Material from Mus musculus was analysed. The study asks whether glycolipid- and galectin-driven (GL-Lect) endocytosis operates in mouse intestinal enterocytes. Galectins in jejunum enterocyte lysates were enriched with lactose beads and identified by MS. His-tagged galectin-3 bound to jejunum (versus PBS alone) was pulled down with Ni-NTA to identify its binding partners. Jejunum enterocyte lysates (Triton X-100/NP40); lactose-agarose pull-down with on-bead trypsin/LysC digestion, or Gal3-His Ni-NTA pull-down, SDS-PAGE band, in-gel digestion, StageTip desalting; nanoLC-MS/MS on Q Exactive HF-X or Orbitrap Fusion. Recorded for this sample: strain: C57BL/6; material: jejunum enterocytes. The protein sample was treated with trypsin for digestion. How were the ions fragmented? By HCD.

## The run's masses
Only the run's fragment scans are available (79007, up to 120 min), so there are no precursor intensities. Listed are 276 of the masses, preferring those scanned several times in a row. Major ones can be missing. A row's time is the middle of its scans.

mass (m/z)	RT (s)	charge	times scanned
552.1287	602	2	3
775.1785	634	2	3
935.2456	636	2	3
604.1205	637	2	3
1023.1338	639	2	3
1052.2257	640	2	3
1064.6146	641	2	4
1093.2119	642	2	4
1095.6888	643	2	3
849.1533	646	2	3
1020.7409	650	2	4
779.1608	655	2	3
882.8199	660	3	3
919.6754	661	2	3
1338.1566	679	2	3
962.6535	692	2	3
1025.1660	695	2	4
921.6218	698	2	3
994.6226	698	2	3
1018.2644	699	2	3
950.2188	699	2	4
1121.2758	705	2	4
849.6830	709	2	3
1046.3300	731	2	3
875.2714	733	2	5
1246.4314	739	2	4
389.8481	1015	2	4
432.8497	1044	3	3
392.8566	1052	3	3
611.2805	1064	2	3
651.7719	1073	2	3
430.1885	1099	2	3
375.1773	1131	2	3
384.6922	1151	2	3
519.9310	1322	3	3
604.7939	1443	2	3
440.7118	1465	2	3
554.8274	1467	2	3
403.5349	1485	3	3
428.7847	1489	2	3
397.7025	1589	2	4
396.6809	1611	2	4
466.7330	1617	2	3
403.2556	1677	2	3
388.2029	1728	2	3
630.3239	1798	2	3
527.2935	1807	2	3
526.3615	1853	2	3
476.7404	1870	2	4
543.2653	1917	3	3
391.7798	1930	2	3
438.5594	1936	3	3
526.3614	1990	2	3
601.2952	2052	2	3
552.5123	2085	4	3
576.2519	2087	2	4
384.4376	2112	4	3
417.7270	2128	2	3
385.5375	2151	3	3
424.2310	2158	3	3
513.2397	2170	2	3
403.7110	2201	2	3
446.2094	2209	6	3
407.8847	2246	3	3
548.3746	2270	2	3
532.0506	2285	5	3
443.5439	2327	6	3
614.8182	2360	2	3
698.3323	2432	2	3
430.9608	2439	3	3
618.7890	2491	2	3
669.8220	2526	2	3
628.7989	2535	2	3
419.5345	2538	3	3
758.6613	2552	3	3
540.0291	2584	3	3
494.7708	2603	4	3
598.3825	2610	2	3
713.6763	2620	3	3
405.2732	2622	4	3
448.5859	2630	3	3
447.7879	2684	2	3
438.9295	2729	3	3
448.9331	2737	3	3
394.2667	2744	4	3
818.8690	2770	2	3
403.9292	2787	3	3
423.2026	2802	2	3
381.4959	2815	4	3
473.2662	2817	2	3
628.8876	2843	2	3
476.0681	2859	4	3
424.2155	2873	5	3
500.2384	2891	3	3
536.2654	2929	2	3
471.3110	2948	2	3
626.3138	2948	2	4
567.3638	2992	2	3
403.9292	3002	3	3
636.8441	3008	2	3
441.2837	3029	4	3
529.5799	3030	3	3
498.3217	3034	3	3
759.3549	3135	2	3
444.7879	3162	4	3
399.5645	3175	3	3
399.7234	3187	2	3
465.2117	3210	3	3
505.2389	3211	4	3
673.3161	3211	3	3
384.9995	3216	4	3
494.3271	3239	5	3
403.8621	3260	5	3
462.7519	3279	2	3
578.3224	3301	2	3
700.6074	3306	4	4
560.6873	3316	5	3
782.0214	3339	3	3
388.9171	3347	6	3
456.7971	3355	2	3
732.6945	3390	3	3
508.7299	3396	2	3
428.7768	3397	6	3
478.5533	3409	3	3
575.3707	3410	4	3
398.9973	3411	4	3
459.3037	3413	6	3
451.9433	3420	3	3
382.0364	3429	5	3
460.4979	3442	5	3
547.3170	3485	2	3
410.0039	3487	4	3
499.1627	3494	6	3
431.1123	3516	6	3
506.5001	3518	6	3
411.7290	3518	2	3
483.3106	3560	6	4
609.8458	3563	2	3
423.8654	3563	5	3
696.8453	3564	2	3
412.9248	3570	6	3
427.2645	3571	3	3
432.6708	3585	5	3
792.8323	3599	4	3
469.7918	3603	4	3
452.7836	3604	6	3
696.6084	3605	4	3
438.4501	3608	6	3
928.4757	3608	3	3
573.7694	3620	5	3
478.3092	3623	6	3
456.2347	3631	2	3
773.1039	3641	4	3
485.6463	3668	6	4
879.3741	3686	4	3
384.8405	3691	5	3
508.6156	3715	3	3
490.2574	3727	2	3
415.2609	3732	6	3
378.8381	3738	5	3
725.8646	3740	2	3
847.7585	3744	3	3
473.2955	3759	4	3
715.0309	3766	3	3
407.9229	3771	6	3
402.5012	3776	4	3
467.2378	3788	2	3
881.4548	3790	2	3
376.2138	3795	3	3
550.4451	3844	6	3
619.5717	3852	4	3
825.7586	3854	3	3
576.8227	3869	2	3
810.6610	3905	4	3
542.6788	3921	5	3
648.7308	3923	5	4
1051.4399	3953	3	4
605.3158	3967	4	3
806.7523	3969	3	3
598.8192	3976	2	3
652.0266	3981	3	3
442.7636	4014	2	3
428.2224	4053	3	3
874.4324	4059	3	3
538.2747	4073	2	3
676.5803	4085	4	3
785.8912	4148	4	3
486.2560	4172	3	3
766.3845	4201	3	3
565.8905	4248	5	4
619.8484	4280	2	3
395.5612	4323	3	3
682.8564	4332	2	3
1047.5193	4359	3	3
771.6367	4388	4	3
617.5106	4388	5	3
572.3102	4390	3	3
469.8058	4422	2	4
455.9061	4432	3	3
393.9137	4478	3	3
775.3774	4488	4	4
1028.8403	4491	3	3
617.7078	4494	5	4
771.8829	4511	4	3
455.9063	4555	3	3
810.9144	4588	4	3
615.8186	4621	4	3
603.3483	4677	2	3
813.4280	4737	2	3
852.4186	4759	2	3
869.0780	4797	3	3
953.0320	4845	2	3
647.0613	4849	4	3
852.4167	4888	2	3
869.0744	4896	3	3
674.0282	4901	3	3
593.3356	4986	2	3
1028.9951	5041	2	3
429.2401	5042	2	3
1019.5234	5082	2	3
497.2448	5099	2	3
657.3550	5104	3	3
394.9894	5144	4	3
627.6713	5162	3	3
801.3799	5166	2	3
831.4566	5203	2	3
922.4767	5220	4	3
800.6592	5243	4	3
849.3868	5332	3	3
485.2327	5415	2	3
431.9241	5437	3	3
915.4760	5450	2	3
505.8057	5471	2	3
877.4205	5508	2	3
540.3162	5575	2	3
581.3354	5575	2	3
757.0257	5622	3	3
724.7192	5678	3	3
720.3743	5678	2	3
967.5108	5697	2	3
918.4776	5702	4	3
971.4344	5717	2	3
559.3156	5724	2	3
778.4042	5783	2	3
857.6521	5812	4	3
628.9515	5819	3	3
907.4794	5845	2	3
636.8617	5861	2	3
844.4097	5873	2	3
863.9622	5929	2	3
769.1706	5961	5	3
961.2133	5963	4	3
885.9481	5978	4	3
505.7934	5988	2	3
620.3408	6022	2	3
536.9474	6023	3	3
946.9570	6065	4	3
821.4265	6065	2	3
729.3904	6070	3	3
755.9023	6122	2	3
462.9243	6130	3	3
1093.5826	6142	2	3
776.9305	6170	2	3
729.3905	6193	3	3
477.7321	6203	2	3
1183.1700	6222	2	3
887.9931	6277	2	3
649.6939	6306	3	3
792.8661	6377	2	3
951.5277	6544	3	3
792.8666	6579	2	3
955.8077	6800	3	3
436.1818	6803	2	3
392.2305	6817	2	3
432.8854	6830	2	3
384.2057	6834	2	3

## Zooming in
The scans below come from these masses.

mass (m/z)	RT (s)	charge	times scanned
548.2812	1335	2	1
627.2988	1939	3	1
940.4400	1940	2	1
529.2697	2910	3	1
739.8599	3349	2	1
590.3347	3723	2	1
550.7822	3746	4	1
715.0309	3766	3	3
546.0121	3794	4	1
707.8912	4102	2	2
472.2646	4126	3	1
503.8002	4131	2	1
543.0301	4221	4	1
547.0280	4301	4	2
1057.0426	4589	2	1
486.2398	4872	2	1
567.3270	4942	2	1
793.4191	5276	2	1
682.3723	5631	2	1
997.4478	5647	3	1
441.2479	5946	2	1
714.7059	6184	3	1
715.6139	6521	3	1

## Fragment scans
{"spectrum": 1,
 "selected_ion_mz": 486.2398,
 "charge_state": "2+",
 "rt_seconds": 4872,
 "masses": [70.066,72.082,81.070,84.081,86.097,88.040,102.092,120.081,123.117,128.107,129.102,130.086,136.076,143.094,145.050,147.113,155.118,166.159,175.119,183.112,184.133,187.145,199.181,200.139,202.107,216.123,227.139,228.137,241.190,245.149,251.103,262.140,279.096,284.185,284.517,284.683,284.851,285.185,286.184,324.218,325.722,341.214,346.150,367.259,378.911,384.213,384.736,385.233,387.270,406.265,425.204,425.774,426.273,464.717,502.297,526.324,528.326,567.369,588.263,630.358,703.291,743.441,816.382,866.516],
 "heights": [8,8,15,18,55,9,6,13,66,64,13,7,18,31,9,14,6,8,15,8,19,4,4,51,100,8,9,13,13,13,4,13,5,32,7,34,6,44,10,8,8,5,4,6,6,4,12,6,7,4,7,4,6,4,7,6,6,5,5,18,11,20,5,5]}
Sequences that fit: {"(ac)-LLDYYDK": "75%", "another sequence or form": "25%"}
Fragment assignments: y1 = 147.113, y2 = 262.140, y3 = 425.204, y4 = 588.263, y5 = 703.291, y6 = 816.382, b3 = 384.213, y1-H2O = 129.102, y1-NH3 = 130.086, a1 = 128.107, a2 = 241.190, K-NH3 immonium = 84.081, L/I immonium = 86.097, D immonium = 88.040, Y immonium = 136.076

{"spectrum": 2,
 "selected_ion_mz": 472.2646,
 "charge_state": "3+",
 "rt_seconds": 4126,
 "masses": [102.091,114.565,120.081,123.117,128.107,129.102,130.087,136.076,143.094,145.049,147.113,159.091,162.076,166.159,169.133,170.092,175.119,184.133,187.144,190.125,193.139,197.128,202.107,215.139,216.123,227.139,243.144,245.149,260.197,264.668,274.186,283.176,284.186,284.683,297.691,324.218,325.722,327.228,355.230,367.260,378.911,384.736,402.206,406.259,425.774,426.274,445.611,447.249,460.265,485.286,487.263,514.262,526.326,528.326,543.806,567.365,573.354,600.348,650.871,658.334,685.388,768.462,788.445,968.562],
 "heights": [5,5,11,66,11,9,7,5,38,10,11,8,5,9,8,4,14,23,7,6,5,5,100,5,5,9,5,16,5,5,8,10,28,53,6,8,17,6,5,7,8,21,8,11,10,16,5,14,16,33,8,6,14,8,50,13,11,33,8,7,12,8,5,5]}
Sequences that fit: {"GGTLLREDLWVR": "99%"}
Fragment assignments: y1 = 175.119, y2 = 274.186, y3 = 460.265, y4 = 573.354, y7^2+ = 487.263, y8^2+ = 543.806, y9^2+ = 600.348, y10^2+ = 650.871, W immonium = 159.091

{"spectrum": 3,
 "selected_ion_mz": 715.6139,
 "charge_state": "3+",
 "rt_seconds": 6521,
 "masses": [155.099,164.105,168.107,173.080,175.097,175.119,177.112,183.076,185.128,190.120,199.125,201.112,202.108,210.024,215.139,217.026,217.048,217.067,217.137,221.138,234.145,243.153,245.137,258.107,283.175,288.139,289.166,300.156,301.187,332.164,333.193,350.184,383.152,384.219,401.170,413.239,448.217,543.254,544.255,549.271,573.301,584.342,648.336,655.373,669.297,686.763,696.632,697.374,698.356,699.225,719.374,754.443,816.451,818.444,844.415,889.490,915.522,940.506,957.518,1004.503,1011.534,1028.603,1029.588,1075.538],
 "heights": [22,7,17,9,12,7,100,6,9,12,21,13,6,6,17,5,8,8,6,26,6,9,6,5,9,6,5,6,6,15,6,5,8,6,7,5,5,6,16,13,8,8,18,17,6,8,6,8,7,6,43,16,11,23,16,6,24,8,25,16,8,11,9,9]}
Sequences that fit: unknown

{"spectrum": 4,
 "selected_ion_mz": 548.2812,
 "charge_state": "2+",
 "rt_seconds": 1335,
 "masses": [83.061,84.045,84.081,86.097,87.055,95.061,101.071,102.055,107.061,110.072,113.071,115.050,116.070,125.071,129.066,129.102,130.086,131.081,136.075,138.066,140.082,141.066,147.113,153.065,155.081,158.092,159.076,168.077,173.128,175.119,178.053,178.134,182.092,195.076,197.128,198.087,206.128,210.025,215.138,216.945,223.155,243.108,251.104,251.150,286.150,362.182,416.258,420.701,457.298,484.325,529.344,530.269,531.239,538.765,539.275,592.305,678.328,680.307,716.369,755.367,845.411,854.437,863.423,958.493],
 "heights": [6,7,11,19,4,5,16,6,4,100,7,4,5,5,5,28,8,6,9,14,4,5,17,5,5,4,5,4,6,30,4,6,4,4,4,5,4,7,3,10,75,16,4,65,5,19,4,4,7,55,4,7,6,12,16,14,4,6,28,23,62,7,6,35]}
Sequences that fit: {"HLEGNELQR": "99%"}
Fragment assignments: y1 = 175.119, y3 = 416.258, y6 = 716.369, y7 = 845.411, y8 = 958.493, b2 = 251.150, y1-NH3 = 158.092, y2-NH3 = 286.150, b3-H2O = 362.182, a2 = 223.155, precursor-H2O^2+ = 539.275, E-H2O immonium = 84.045, L/I immonium = 86.097, N immonium = 87.055, Q immonium = 101.071, E immonium = 102.055, H immonium = 110.072

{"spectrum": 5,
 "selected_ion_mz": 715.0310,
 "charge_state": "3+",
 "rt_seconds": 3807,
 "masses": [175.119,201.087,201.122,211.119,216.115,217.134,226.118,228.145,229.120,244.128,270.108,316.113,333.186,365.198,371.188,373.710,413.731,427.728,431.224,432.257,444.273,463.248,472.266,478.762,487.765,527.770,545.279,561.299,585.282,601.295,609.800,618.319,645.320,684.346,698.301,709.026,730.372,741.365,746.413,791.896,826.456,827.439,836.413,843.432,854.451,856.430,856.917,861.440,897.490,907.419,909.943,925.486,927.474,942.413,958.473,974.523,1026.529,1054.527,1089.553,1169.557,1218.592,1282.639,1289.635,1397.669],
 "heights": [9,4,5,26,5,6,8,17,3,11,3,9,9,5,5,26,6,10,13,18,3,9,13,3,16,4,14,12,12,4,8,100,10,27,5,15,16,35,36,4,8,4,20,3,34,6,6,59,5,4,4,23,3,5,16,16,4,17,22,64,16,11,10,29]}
Sequences that fit: {"ARPFPDGLAEDIDKGEVSAR": "99%"}
Fragment assignments: y1 = 175.119, y3 = 333.186, y4 = 432.257, y5 = 561.299, y6 = 618.319, y7 = 746.413, y7^2+ = 373.710, y8 = 861.440, y8^2+ = 431.224, y9 = 974.523, y9^2+ = 487.765, y10 = 1089.553, y10^2+ = 545.279, y11 = 1218.592, y11^2+ = 609.800, y12 = 1289.635, y12^2+ = 645.320, y14^2+ = 730.372, y16^2+ = 836.413, y17^2+ = 909.943, y18^2+ = 958.473, b2 = 228.145, b4 = 472.266, b6 = 684.346, b7 = 741.365, b7^2+ = 371.188, b8 = 854.451, b8^2+ = 427.728, b9 = 925.486, b9^2+ = 463.248, b10 = 1054.527, b10^2+ = 527.770, b11 = 1169.557, b11^2+ = 585.282, b12 = 1282.639, b13 = 1397.669, b15^2+ = 791.896, y6-NH3 = 601.295, y7-NH3^2+ = 365.198, y8-H2O = 843.432, y9-H2O^2+ = 478.762, b2-NH3 = 211.119, a4 = 444.273, a8 = 826.456, a9 = 897.490, a10 = 1026.529, precursor-H2O^3+ = 709.026, internal AE = 201.087, internal DI-CO = 201.122, internal DI = 229.120, internal DK = 244.128, internal PDG = 270.108, internal AED = 316.113

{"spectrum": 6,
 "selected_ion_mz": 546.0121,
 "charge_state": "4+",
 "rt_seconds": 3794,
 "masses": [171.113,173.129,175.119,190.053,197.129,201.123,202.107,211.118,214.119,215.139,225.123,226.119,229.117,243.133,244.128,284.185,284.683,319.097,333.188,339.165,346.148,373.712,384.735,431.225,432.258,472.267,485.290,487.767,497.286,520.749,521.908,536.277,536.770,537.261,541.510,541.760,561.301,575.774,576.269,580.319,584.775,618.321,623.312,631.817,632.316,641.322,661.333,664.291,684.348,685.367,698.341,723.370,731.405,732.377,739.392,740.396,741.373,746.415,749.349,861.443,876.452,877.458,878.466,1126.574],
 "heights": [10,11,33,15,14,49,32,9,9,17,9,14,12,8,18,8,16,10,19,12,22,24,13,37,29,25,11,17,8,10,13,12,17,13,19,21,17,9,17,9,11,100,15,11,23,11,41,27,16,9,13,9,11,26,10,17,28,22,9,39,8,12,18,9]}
Compared with scan 5, this peptide measures about 37.95 Da heavier. The peaks in common include that scan's y4, y5, y6, y7, y7^2+, y8, y8^2+ and y9^2+. Moved by the same mass, divided by the ion's charge: that scan's y12^2+ to 664.291, y14^2+ to 749.349.
Sequences that fit: {"ARPFPDGLAEDIDKGEVSAR with a calcium ion in place of two protons (+37.947 Da) (unlocalised)": "90%"}
Fragment assignments: y1 = 175.119, y3 = 333.188, y4 = 432.258, y5 = 561.301, y6 = 618.321, y7 = 746.415, y7^2+ = 373.712, y8 = 861.443, y8^2+ = 431.225, y9^2+ = 487.767, y12^2+ = 664.291, y14^2+ = 749.349, b4 = 472.267, b6 = 684.348, b7 = 741.373, b14^3+ = 521.908, y10-H2O^2+ = 536.277, y10-NH3^2+ = 536.770, b2-NH3 = 211.118, precursor-H2O^4+ = 541.510, precursor-NH3^4+ = 541.760, internal GL = 171.113, internal DI-CO = 201.123, internal DI = 229.117, internal DK = 244.128

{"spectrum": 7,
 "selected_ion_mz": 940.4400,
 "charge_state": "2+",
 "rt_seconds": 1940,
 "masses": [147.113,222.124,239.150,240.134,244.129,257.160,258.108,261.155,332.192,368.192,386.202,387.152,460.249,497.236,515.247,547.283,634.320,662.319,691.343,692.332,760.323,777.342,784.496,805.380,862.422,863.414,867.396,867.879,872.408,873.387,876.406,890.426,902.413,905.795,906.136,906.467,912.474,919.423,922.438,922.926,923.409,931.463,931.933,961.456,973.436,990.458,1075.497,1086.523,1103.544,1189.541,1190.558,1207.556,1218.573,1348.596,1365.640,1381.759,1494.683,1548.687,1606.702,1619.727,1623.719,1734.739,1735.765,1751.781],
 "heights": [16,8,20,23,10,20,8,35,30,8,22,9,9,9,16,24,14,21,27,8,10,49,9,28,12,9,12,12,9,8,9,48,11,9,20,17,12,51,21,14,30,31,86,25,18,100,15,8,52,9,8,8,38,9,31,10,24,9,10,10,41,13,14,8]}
Sequences that fit: {"KQEEFDIANNGSSQANK": "99%"}
Fragment assignments: y1 = 147.113, y2 = 261.155, y3 = 332.192, y4 = 460.249, y5 = 547.283, y6 = 634.320, y7 = 691.343, y8 = 805.380, y9 = 919.423, y10 = 990.458, y11 = 1103.544, y12 = 1218.573, y13 = 1365.640, y14 = 1494.683, y15 = 1623.719, y16 = 1751.781, b2 = 257.160, b3 = 386.202, b4 = 515.247, b5 = 662.319, b6 = 777.342, b7 = 890.426, b8 = 961.456, b9 = 1075.497, b10 = 1189.541, b14 = 1548.687, b15 = 1619.727, b16^2+ = 867.396, y2-NH3 = 244.129, y10-NH3 = 973.436, y11-NH3 = 1086.523, y15-NH3 = 1606.702, y16-NH3 = 1734.739, y16-NH3^2+ = 867.879, b2-H2O = 239.150, b2-NH3 = 240.134, b3-H2O = 368.192, b4-H2O = 497.236, b6-NH3 = 760.323, b7-H2O = 872.408, precursor-NH3^2+ = 931.933, internal QE = 258.108, internal QEE = 387.152

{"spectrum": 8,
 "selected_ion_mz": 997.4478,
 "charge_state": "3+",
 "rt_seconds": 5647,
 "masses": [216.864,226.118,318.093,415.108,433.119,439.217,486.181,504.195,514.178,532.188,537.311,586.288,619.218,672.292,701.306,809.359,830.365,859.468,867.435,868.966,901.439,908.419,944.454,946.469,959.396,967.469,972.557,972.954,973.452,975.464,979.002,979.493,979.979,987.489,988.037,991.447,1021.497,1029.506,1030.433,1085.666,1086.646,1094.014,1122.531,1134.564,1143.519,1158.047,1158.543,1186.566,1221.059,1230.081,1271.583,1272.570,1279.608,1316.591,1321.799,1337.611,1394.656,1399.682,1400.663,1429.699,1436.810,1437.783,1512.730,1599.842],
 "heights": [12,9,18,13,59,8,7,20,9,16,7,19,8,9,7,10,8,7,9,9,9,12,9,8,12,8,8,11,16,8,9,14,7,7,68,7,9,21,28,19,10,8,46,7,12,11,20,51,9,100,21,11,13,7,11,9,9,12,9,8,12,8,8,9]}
Sequences that fit: {"SDDDVSGAGELSSEELKQIAEEDFYEK": "99%"}
Fragment assignments: y3 = 439.217, y4 = 586.288, y5 = 701.306, y6 = 830.365, y7 = 959.396, y8 = 1030.433, y9 = 1143.519, y10 = 1271.583, y11 = 1399.682, y12 = 1512.730, y16^2+ = 972.954, y17^2+ = 1029.506, y18^2+ = 1094.014, y19^2+ = 1122.531, y20^2+ = 1158.047, y21^2+ = 1186.566, y22^2+ = 1230.081, y23^2+ = 1279.608, y25^2+ = 1394.656, b3 = 318.093, b4 = 433.119, b5 = 532.188, b6 = 619.218, y22-H2O^2+ = 1221.059, b4-H2O = 415.108, b5-H2O = 514.178, a5 = 504.195, precursor-H2O^3+ = 991.447, y16^2+ isotope = 973.452, y20^2+ isotope = 1158.543

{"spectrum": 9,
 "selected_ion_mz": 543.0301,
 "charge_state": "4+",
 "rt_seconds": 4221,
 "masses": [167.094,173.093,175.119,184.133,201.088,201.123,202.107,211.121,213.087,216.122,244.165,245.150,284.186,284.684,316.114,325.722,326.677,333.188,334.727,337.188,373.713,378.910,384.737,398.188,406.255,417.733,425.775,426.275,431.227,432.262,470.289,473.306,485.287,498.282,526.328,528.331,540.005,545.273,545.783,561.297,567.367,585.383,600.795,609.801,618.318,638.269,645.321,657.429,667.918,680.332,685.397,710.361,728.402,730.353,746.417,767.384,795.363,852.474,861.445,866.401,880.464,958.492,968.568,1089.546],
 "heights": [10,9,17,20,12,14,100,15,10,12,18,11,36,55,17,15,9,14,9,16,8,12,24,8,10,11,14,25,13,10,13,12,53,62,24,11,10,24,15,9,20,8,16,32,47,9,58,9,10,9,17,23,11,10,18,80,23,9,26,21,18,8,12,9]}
Against scan 5, this peptide measures about 26.02 Da heavier. The peaks in common include scan 5's y7^2+, y8, y8^2+, y10, y10^2+, y11^2+, y12^2+ and y18^2+. Shifted by that mass: scan 5's b4 to 498.282, b6 to 710.361, b7 to 767.384, b8 to 880.464.
Sequences that fit: {"(+26)-ARPFPDGLAEDIDKGEVSAR": "75%", "another sequence or form": "25%"}
Fragment assignments: y1 = 175.119, y3 = 333.188, y4 = 432.262, y5 = 561.297, y6 = 618.318, y7 = 746.417, y7^2+ = 373.713, y8 = 861.445, y8^2+ = 431.227, y10 = 1089.546, y10^2+ = 545.273, y11^2+ = 609.801, y12^2+ = 645.321, y18^2+ = 958.492, b4 = 498.282, b6 = 710.361, b7 = 767.384, b8 = 880.464, y7-H2O = 728.402, y11-H2O^2+ = 600.795, a4 = 470.289, a8 = 852.474, internal AED = 316.114

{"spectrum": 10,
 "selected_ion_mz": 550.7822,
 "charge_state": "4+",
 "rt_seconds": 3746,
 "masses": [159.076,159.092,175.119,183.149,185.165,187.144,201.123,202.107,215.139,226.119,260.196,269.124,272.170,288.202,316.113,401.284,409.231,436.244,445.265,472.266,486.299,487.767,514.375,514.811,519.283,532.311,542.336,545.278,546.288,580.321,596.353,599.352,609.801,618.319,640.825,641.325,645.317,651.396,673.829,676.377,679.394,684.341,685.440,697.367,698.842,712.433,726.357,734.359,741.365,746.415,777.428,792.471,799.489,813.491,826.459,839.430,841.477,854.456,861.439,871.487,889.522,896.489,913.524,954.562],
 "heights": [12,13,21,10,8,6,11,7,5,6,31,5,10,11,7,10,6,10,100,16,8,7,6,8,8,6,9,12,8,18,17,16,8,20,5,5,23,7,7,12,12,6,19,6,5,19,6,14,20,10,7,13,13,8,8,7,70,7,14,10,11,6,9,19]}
Sequences that fit: {"ARPFPDGLAE(cam)DIDKGEVSAR": "40%", "ARPFPD(cam)GLAEDIDKGEVSAR": "15%", "ARPFPDGLAED(cam)IDKGEVSAR": "5%", "another sequence or form": "40%"}
Too few site-determining ions to place the modification firmly.
Fragment assignments, taking the likeliest candidate: y1 = 175.119, y6 = 618.319, y7 = 746.415, y8 = 861.439, y9^2+ = 487.767, y10^2+ = 545.278, y12^2+ = 673.829, b4 = 472.266, b6 = 684.341, b7 = 741.365, b8 = 854.456, a8 = 826.459

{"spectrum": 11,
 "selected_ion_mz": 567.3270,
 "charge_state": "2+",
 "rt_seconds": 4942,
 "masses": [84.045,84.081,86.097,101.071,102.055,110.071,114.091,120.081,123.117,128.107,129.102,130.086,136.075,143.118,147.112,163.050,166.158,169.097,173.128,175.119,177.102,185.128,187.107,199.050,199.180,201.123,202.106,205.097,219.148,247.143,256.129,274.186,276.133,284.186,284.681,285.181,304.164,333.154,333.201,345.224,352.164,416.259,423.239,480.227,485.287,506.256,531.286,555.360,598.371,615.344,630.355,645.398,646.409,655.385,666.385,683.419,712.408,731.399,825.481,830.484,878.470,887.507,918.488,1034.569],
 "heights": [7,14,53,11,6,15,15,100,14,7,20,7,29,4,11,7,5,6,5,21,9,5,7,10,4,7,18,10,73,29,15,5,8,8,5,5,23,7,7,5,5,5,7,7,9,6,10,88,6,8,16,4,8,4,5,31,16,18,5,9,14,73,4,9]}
Sequences that fit: {"VFGFQPLAVR": "99%"}
Fragment assignments: y1 = 175.119, y2 = 274.186, y3 = 345.224, y5 = 555.360, y6 = 683.419, y7 = 830.484, y8 = 887.507, y9 = 1034.569, b2 = 247.143, b3 = 304.164, y6-NH3 = 666.385, a2 = 219.148, internal FG-CO = 177.102, internal LA = 185.128, internal FG = 205.097, internal FQ = 276.133, internal GFQ = 333.154, internal FGF = 352.164, Q-NH3 immonium = 84.045, L/I immonium = 86.097, Q immonium = 101.071, F immonium = 120.081

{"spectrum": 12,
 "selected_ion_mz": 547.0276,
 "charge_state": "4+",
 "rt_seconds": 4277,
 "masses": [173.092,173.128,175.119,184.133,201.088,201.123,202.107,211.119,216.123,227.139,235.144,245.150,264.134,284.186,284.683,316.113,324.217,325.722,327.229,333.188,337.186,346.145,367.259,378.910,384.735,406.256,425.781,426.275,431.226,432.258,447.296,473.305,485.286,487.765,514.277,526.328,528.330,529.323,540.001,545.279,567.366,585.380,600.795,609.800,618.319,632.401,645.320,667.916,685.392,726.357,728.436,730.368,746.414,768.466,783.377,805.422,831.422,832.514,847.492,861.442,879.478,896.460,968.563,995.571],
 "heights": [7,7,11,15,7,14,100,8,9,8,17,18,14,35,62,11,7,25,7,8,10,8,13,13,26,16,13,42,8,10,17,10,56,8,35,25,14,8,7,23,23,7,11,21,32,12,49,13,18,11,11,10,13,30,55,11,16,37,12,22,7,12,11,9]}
Sequences that fit: {"(ac)-ARPFPDGLAEDIDKGEVSAR": "45%", "another sequence or form": "55%"}
Fragment assignments: y1 = 175.119, y3 = 333.188, y4 = 432.258, y6 = 618.319, y7 = 746.414, y8 = 861.442, y8^2+ = 431.226, y9^2+ = 487.765, y10^2+ = 545.279, y11^2+ = 609.800, y12^2+ = 645.320, y14^2+ = 730.368, b4 = 514.277, b6 = 726.357, b7 = 783.377, b8 = 896.460, y11-H2O^2+ = 600.795, internal AED = 316.113

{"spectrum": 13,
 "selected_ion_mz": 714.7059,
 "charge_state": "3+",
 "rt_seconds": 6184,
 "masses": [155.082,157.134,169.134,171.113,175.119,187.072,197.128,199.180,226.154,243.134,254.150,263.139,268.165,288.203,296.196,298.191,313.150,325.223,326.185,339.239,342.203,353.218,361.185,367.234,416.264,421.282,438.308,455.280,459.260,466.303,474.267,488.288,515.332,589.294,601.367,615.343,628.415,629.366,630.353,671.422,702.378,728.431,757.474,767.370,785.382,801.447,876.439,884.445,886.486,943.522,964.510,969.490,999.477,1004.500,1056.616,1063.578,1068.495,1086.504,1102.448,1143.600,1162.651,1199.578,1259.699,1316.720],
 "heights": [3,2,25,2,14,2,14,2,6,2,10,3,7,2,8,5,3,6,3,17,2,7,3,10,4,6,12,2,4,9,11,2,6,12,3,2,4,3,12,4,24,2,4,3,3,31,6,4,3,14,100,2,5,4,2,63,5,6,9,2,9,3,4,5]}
Sequences that fit: {"(ac)-RQLEESVDSLGEELVQLR": "30%", "another sequence or form": "70%"}
Fragment assignments: y1 = 175.119, y2 = 288.203, y3 = 416.264, y4 = 515.332, y5 = 628.415, y7 = 886.486, y8 = 943.522, y9 = 1056.616, b6 = 785.382, b7 = 884.445, b8 = 999.477, b9 = 1086.504, b10 = 1199.578, b6-H2O = 767.370, b9-H2O = 1068.495

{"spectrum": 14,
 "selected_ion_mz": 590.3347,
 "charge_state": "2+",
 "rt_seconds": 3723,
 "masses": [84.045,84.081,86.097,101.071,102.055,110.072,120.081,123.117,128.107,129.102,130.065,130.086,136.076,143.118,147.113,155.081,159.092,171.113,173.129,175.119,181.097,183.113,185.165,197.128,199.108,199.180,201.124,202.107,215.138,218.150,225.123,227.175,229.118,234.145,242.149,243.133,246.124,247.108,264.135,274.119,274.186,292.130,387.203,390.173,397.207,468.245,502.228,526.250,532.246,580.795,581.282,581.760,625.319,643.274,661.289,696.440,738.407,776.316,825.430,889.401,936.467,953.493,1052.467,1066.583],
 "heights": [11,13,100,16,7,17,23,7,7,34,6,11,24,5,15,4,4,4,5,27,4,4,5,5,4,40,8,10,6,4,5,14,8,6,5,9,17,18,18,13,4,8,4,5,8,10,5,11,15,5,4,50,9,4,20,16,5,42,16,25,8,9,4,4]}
Sequences that fit: {"ILQSLVEYSK": "99%"}
Fragment assignments: y1 = 147.113, y2 = 234.145, y3 = 397.207, y4 = 526.250, y5 = 625.319, y6 = 738.407, y7 = 825.430, y8 = 953.493, y9 = 1066.583, b2 = 227.175, y1-H2O = 129.102, y1-NH3 = 130.086, y8-NH3 = 936.467, y8-H2O^2+ = 468.245, a2 = 199.180, E-H2O immonium = 84.045, K-NH3 immonium = 84.081, L/I immonium = 86.097, Q immonium = 101.071, E immonium = 102.055, Y immonium = 136.076

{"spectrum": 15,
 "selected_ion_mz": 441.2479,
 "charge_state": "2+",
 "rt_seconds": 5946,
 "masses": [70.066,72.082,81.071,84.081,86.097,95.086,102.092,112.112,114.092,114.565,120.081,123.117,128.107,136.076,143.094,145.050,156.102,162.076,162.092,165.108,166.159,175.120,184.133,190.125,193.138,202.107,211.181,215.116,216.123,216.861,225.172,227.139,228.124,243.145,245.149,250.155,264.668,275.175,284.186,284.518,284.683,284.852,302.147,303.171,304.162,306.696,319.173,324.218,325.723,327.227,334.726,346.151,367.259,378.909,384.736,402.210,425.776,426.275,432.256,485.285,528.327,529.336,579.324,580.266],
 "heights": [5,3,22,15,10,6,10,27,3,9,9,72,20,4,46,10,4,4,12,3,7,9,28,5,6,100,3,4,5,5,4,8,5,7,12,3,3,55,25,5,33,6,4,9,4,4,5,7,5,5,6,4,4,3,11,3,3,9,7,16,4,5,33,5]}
Sequences that fit: {"(ac)-IFFLSGR": "99%"}
Fragment assignments: y1 = 175.120, y3 = 319.173, y4 = 432.256, y5 = 579.324, b1 = 156.102, b2 = 303.171, y2-NH3 = 215.116, y3-NH3 = 302.147, a1 = 128.107, a2 = 275.175, L/I immonium = 86.097, F immonium = 120.081

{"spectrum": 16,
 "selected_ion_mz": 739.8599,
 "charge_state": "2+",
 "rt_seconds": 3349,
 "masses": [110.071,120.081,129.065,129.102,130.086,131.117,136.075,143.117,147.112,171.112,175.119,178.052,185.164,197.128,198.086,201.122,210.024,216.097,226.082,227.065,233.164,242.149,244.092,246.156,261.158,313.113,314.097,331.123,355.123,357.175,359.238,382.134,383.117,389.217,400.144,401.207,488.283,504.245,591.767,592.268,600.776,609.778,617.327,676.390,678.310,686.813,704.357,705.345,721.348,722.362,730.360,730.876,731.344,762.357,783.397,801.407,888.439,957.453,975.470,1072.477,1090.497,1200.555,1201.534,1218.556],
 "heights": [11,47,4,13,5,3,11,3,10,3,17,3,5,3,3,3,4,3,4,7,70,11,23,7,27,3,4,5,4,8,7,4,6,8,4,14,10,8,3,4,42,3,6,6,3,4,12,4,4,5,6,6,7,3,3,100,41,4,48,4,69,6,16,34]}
Sequences that fit: {"FLQDSSPSEELAR": "99%"}
Fragment assignments: y1 = 175.119, y2 = 246.156, y3 = 359.238, y4 = 488.283, y5 = 617.327, y6 = 704.357, y7 = 801.407, y7^2+ = 401.207, y8 = 888.439, y9 = 975.470, y10 = 1090.497, y11 = 1218.556, y11^2+ = 609.778, b2 = 261.158, b3 = 389.217, b4 = 504.245, b6 = 678.310, y7-H2O = 783.397, y9-H2O = 957.453, y10-H2O = 1072.477, y11-H2O = 1200.555, y11-NH3 = 1201.534, y11-H2O^2+ = 600.776, a2 = 233.164, precursor-NH3^2+ = 731.344, internal QD-CO = 216.097, internal LQ = 242.149, internal QD = 244.092, internal QDS-H2O = 313.113, internal QDS = 331.123, internal LQD = 357.175, F immonium = 120.081

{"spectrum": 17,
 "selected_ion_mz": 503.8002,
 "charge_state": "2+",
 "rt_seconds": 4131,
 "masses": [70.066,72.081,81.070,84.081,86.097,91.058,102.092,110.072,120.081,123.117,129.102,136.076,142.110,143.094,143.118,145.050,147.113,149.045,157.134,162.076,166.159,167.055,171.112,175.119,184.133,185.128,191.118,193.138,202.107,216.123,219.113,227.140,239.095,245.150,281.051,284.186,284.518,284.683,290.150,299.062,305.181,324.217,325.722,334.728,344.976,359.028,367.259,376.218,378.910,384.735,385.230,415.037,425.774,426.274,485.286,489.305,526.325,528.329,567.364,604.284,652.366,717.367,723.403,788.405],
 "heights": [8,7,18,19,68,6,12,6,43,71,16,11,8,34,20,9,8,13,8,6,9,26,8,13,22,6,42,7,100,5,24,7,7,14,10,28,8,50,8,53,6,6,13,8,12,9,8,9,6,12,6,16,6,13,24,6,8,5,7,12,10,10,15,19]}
Sequences that fit: {"GLIAYIAGTK": "90%"}
Fragment assignments: y1 = 147.113, y3 = 305.181, y4 = 376.218, y5 = 489.305, y6 = 652.366, y7 = 723.403, b2 = 171.112, y1-H2O = 129.102, a2 = 143.118, K-NH3 immonium = 84.081, L/I immonium = 86.097, Y immonium = 136.076

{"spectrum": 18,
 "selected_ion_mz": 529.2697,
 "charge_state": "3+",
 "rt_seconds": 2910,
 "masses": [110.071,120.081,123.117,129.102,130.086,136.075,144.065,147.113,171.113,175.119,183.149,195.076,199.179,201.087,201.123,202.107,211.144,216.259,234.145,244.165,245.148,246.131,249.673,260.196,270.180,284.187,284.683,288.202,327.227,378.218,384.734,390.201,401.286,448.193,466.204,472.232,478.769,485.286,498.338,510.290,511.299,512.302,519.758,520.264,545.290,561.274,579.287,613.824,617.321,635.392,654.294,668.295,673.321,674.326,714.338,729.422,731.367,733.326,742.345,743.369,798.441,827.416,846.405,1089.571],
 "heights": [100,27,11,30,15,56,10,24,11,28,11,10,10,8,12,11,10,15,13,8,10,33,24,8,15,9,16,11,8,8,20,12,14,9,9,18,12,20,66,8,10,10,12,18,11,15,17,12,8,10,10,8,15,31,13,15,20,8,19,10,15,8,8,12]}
Sequences that fit: {"(ac)-ANHTIYINNLNEK": "80%", "another sequence or form": "20%"}
Fragment assignments: y1 = 147.113, y3 = 390.201, y5 = 617.321, y6 = 731.367, b4 = 466.204, b5 = 579.287, b6 = 742.345, y1-H2O = 129.102, y1-NH3 = 130.086, y6-NH3 = 714.338, y7-NH3 = 827.416, b4-H2O = 448.193, b5-H2O = 561.274, H immonium = 110.071, Y immonium = 136.075

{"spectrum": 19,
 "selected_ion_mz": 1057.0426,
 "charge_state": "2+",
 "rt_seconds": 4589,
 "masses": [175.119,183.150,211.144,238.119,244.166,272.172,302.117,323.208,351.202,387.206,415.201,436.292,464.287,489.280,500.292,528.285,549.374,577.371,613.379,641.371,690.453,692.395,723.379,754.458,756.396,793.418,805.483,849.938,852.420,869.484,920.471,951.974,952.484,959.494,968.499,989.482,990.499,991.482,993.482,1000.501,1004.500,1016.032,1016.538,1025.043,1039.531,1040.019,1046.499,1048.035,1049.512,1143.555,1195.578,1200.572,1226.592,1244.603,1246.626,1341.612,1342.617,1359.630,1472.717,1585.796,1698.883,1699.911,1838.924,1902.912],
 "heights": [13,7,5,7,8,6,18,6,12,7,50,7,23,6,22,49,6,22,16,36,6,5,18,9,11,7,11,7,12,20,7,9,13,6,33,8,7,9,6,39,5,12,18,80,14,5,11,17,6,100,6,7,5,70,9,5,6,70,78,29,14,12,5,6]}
Sequences that fit: {"IPGM(ox)LIIDTPGHESFSNLR": "99%"}
Fragment assignments: y1 = 175.119, y4 = 489.280, y6 = 723.379, y7 = 852.420, y8 = 989.482, y9 = 1046.499, y10 = 1143.555, y11 = 1244.603, y12 = 1359.630, y13 = 1472.717, y14 = 1585.796, y15 = 1698.883, y15^2+ = 849.938, y17^2+ = 951.974, y18^2+ = 1000.501, b2 = 211.144, b4 = 415.201, b5 = 528.285, b6 = 641.371, b7 = 754.458, b8 = 869.484, y11-H2O = 1226.592, y12-H2O = 1341.612, y12-NH3 = 1342.617, y18-CH4SO^2+ = 968.499, b4-CH4SO = 351.202, b5-CH4SO = 464.287, b6-CH4SO = 577.371, b7-CH4SO = 690.453, b8-CH4SO = 805.483, a2 = 183.150, a4 = 387.206, a5 = 500.292, a6 = 613.379, precursor-CH4SO^2+ = 1025.043, precursor-H2O^2+ = 1048.035, internal PGM(ox) = 302.117, y17^2+ isotope = 952.484

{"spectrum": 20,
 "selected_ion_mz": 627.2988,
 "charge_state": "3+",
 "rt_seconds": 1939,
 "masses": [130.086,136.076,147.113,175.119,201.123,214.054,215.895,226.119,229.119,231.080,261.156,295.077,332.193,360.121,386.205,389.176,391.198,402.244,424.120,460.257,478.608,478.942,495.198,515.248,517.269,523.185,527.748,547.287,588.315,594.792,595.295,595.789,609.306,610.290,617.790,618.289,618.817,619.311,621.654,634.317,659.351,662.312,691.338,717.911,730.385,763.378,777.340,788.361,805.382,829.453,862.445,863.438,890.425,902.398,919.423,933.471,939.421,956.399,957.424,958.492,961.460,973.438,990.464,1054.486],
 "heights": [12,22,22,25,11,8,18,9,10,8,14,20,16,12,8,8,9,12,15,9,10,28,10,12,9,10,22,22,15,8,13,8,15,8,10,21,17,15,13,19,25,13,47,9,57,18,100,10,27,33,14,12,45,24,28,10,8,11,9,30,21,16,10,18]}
Same neutral mass as scan 7, at another charge and at about the same time. Shared peaks include that scan's y3, y4, y5, y6, y7, y8, y9 and y10.
Sequences that fit: {"KQEEFDIANNGSSQANK": "99%"}
Fragment assignments: y1 = 147.113, y2 = 261.156, y3 = 332.193, y4 = 460.257, y5 = 547.287, y6 = 634.317, y7 = 691.338, y8 = 805.382, y9 = 919.423, y10 = 990.464, b3 = 386.205, b4 = 515.248, b5 = 662.312, b6 = 777.340, b6^2+ = 389.176, b7 = 890.425, b8 = 961.460, y1-NH3 = 130.086, y8-NH3 = 788.361, y9-NH3 = 902.398, y10-NH3 = 973.438, a8 = 933.471, internal DI-CO = 201.123, internal DI = 229.119
Probable co-eluting peptide: M(ox)M(ox)EVAAADVQR/2 at m/z 626.79, with y1 = 175.119, b2 = 295.077, y3 = 402.244, b3 = 424.120, y5 = 588.315, y6 = 659.351, y7 = 730.385, y8 = 829.453, y9 = 958.492

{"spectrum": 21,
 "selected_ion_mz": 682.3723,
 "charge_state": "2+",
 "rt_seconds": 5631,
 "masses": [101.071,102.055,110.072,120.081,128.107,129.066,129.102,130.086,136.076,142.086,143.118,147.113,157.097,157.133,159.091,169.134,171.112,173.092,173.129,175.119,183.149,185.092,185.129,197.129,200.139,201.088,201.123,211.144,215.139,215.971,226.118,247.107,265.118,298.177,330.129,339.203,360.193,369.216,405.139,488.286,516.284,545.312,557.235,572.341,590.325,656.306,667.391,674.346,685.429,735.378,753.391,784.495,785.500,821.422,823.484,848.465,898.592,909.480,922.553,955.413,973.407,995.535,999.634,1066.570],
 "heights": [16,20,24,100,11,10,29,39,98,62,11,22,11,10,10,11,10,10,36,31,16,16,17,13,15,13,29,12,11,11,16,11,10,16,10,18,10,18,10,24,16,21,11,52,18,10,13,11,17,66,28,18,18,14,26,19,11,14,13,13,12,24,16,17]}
Sequences that fit: {"SPLAFIPFSAGTR": "99%"}
Fragment assignments: y1 = 175.119, y7 = 735.378, y8 = 848.465, y9 = 995.535, y10 = 1066.570, y11^2+ = 590.325, b2 = 185.092, b3 = 298.177, b4 = 369.216, b5 = 516.284, a2 = 157.097, a5 = 488.286, F immonium = 120.081

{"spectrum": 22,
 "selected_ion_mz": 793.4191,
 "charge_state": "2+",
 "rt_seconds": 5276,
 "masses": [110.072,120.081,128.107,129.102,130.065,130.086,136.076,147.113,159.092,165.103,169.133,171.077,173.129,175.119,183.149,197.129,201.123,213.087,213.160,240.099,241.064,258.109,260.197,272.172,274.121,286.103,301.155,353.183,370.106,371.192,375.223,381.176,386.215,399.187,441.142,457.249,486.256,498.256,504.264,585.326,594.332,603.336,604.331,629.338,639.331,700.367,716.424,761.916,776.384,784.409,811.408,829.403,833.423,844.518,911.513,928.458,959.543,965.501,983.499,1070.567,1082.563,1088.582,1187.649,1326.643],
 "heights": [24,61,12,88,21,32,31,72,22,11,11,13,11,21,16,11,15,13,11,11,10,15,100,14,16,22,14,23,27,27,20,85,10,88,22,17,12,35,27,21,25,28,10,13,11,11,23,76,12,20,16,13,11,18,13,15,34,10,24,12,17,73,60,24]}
Sequences that fit: {"EKEPVVAETVEEVK": "75%", "another sequence or form": "25%"}
Fragment assignments: y1 = 147.113, y3 = 375.223, y4 = 504.264, y5 = 603.336, y7 = 833.423, b9 = 983.499, b10 = 1082.563, y1-H2O = 129.102, y1-NH3 = 130.086, y4-H2O = 486.256, y5-H2O = 585.326, b9-H2O = 965.501, precursor-H2O^2+ = 784.409

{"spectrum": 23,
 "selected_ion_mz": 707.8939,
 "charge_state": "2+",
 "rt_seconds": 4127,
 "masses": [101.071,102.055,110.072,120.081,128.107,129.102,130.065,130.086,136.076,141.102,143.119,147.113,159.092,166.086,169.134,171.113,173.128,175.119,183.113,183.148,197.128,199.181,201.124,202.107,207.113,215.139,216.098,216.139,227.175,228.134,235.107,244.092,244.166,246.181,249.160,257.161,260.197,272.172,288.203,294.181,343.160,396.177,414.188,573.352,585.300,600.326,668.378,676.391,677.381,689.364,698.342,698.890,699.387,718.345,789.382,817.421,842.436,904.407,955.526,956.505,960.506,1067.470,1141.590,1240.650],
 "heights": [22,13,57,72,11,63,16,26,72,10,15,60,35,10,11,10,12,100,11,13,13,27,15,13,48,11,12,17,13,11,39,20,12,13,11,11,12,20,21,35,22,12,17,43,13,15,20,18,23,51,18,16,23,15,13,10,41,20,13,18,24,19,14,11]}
Sequences that fit: {"GGTLLREDLWVR": "99%"}
Fragment assignments: y1 = 175.119, y4 = 573.352, y6 = 817.421, b3 = 216.098, b8 = 842.436, b9 = 955.526, b10 = 1141.590, y2-NH3 = 257.161, precursor-H2O^2+ = 698.890, precursor-NH3^2+ = 699.387, E immonium = 102.055, W immonium = 159.092

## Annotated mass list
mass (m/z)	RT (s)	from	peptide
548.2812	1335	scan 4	HLEGNELQR
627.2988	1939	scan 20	KQEEFDIANNGSSQANK
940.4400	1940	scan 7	KQEEFDIANNGSSQANK
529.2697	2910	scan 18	(ac)-ANHTIYINNLNEK (uncertain)
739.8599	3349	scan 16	FLQDSSPSEELAR
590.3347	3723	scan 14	ILQSLVEYSK
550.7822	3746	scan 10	ARPFPDGLAE(cam)DIDKGEVSAR (only a guess)
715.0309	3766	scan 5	ARPFPDGLAEDIDKGEVSAR
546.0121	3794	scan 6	ARPFPDGLAEDIDKGEVSAR with a calcium ion in place of two protons (+37.947 Da) (unlocalised)
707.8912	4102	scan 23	GGTLLREDLWVR
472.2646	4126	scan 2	GGTLLREDLWVR
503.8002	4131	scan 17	GLIAYIAGTK
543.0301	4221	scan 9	(+26)-ARPFPDGLAEDIDKGEVSAR (uncertain)
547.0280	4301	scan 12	(ac)-ARPFPDGLAEDIDKGEVSAR (only a guess)
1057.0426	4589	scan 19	IPGM(ox)LIIDTPGHESFSNLR
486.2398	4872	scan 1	(ac)-LLDYYDK (uncertain)
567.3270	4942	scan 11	VFGFQPLAVR
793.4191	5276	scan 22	EKEPVVAETVEEVK (uncertain)
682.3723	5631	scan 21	SPLAFIPFSAGTR
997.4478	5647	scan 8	SDDDVSGAGELSSEELKQIAEEDFYEK
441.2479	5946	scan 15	(ac)-IFFLSGR
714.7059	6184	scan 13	(ac)-RQLEESVDSLGEELVQLR (only a guess)
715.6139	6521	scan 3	no label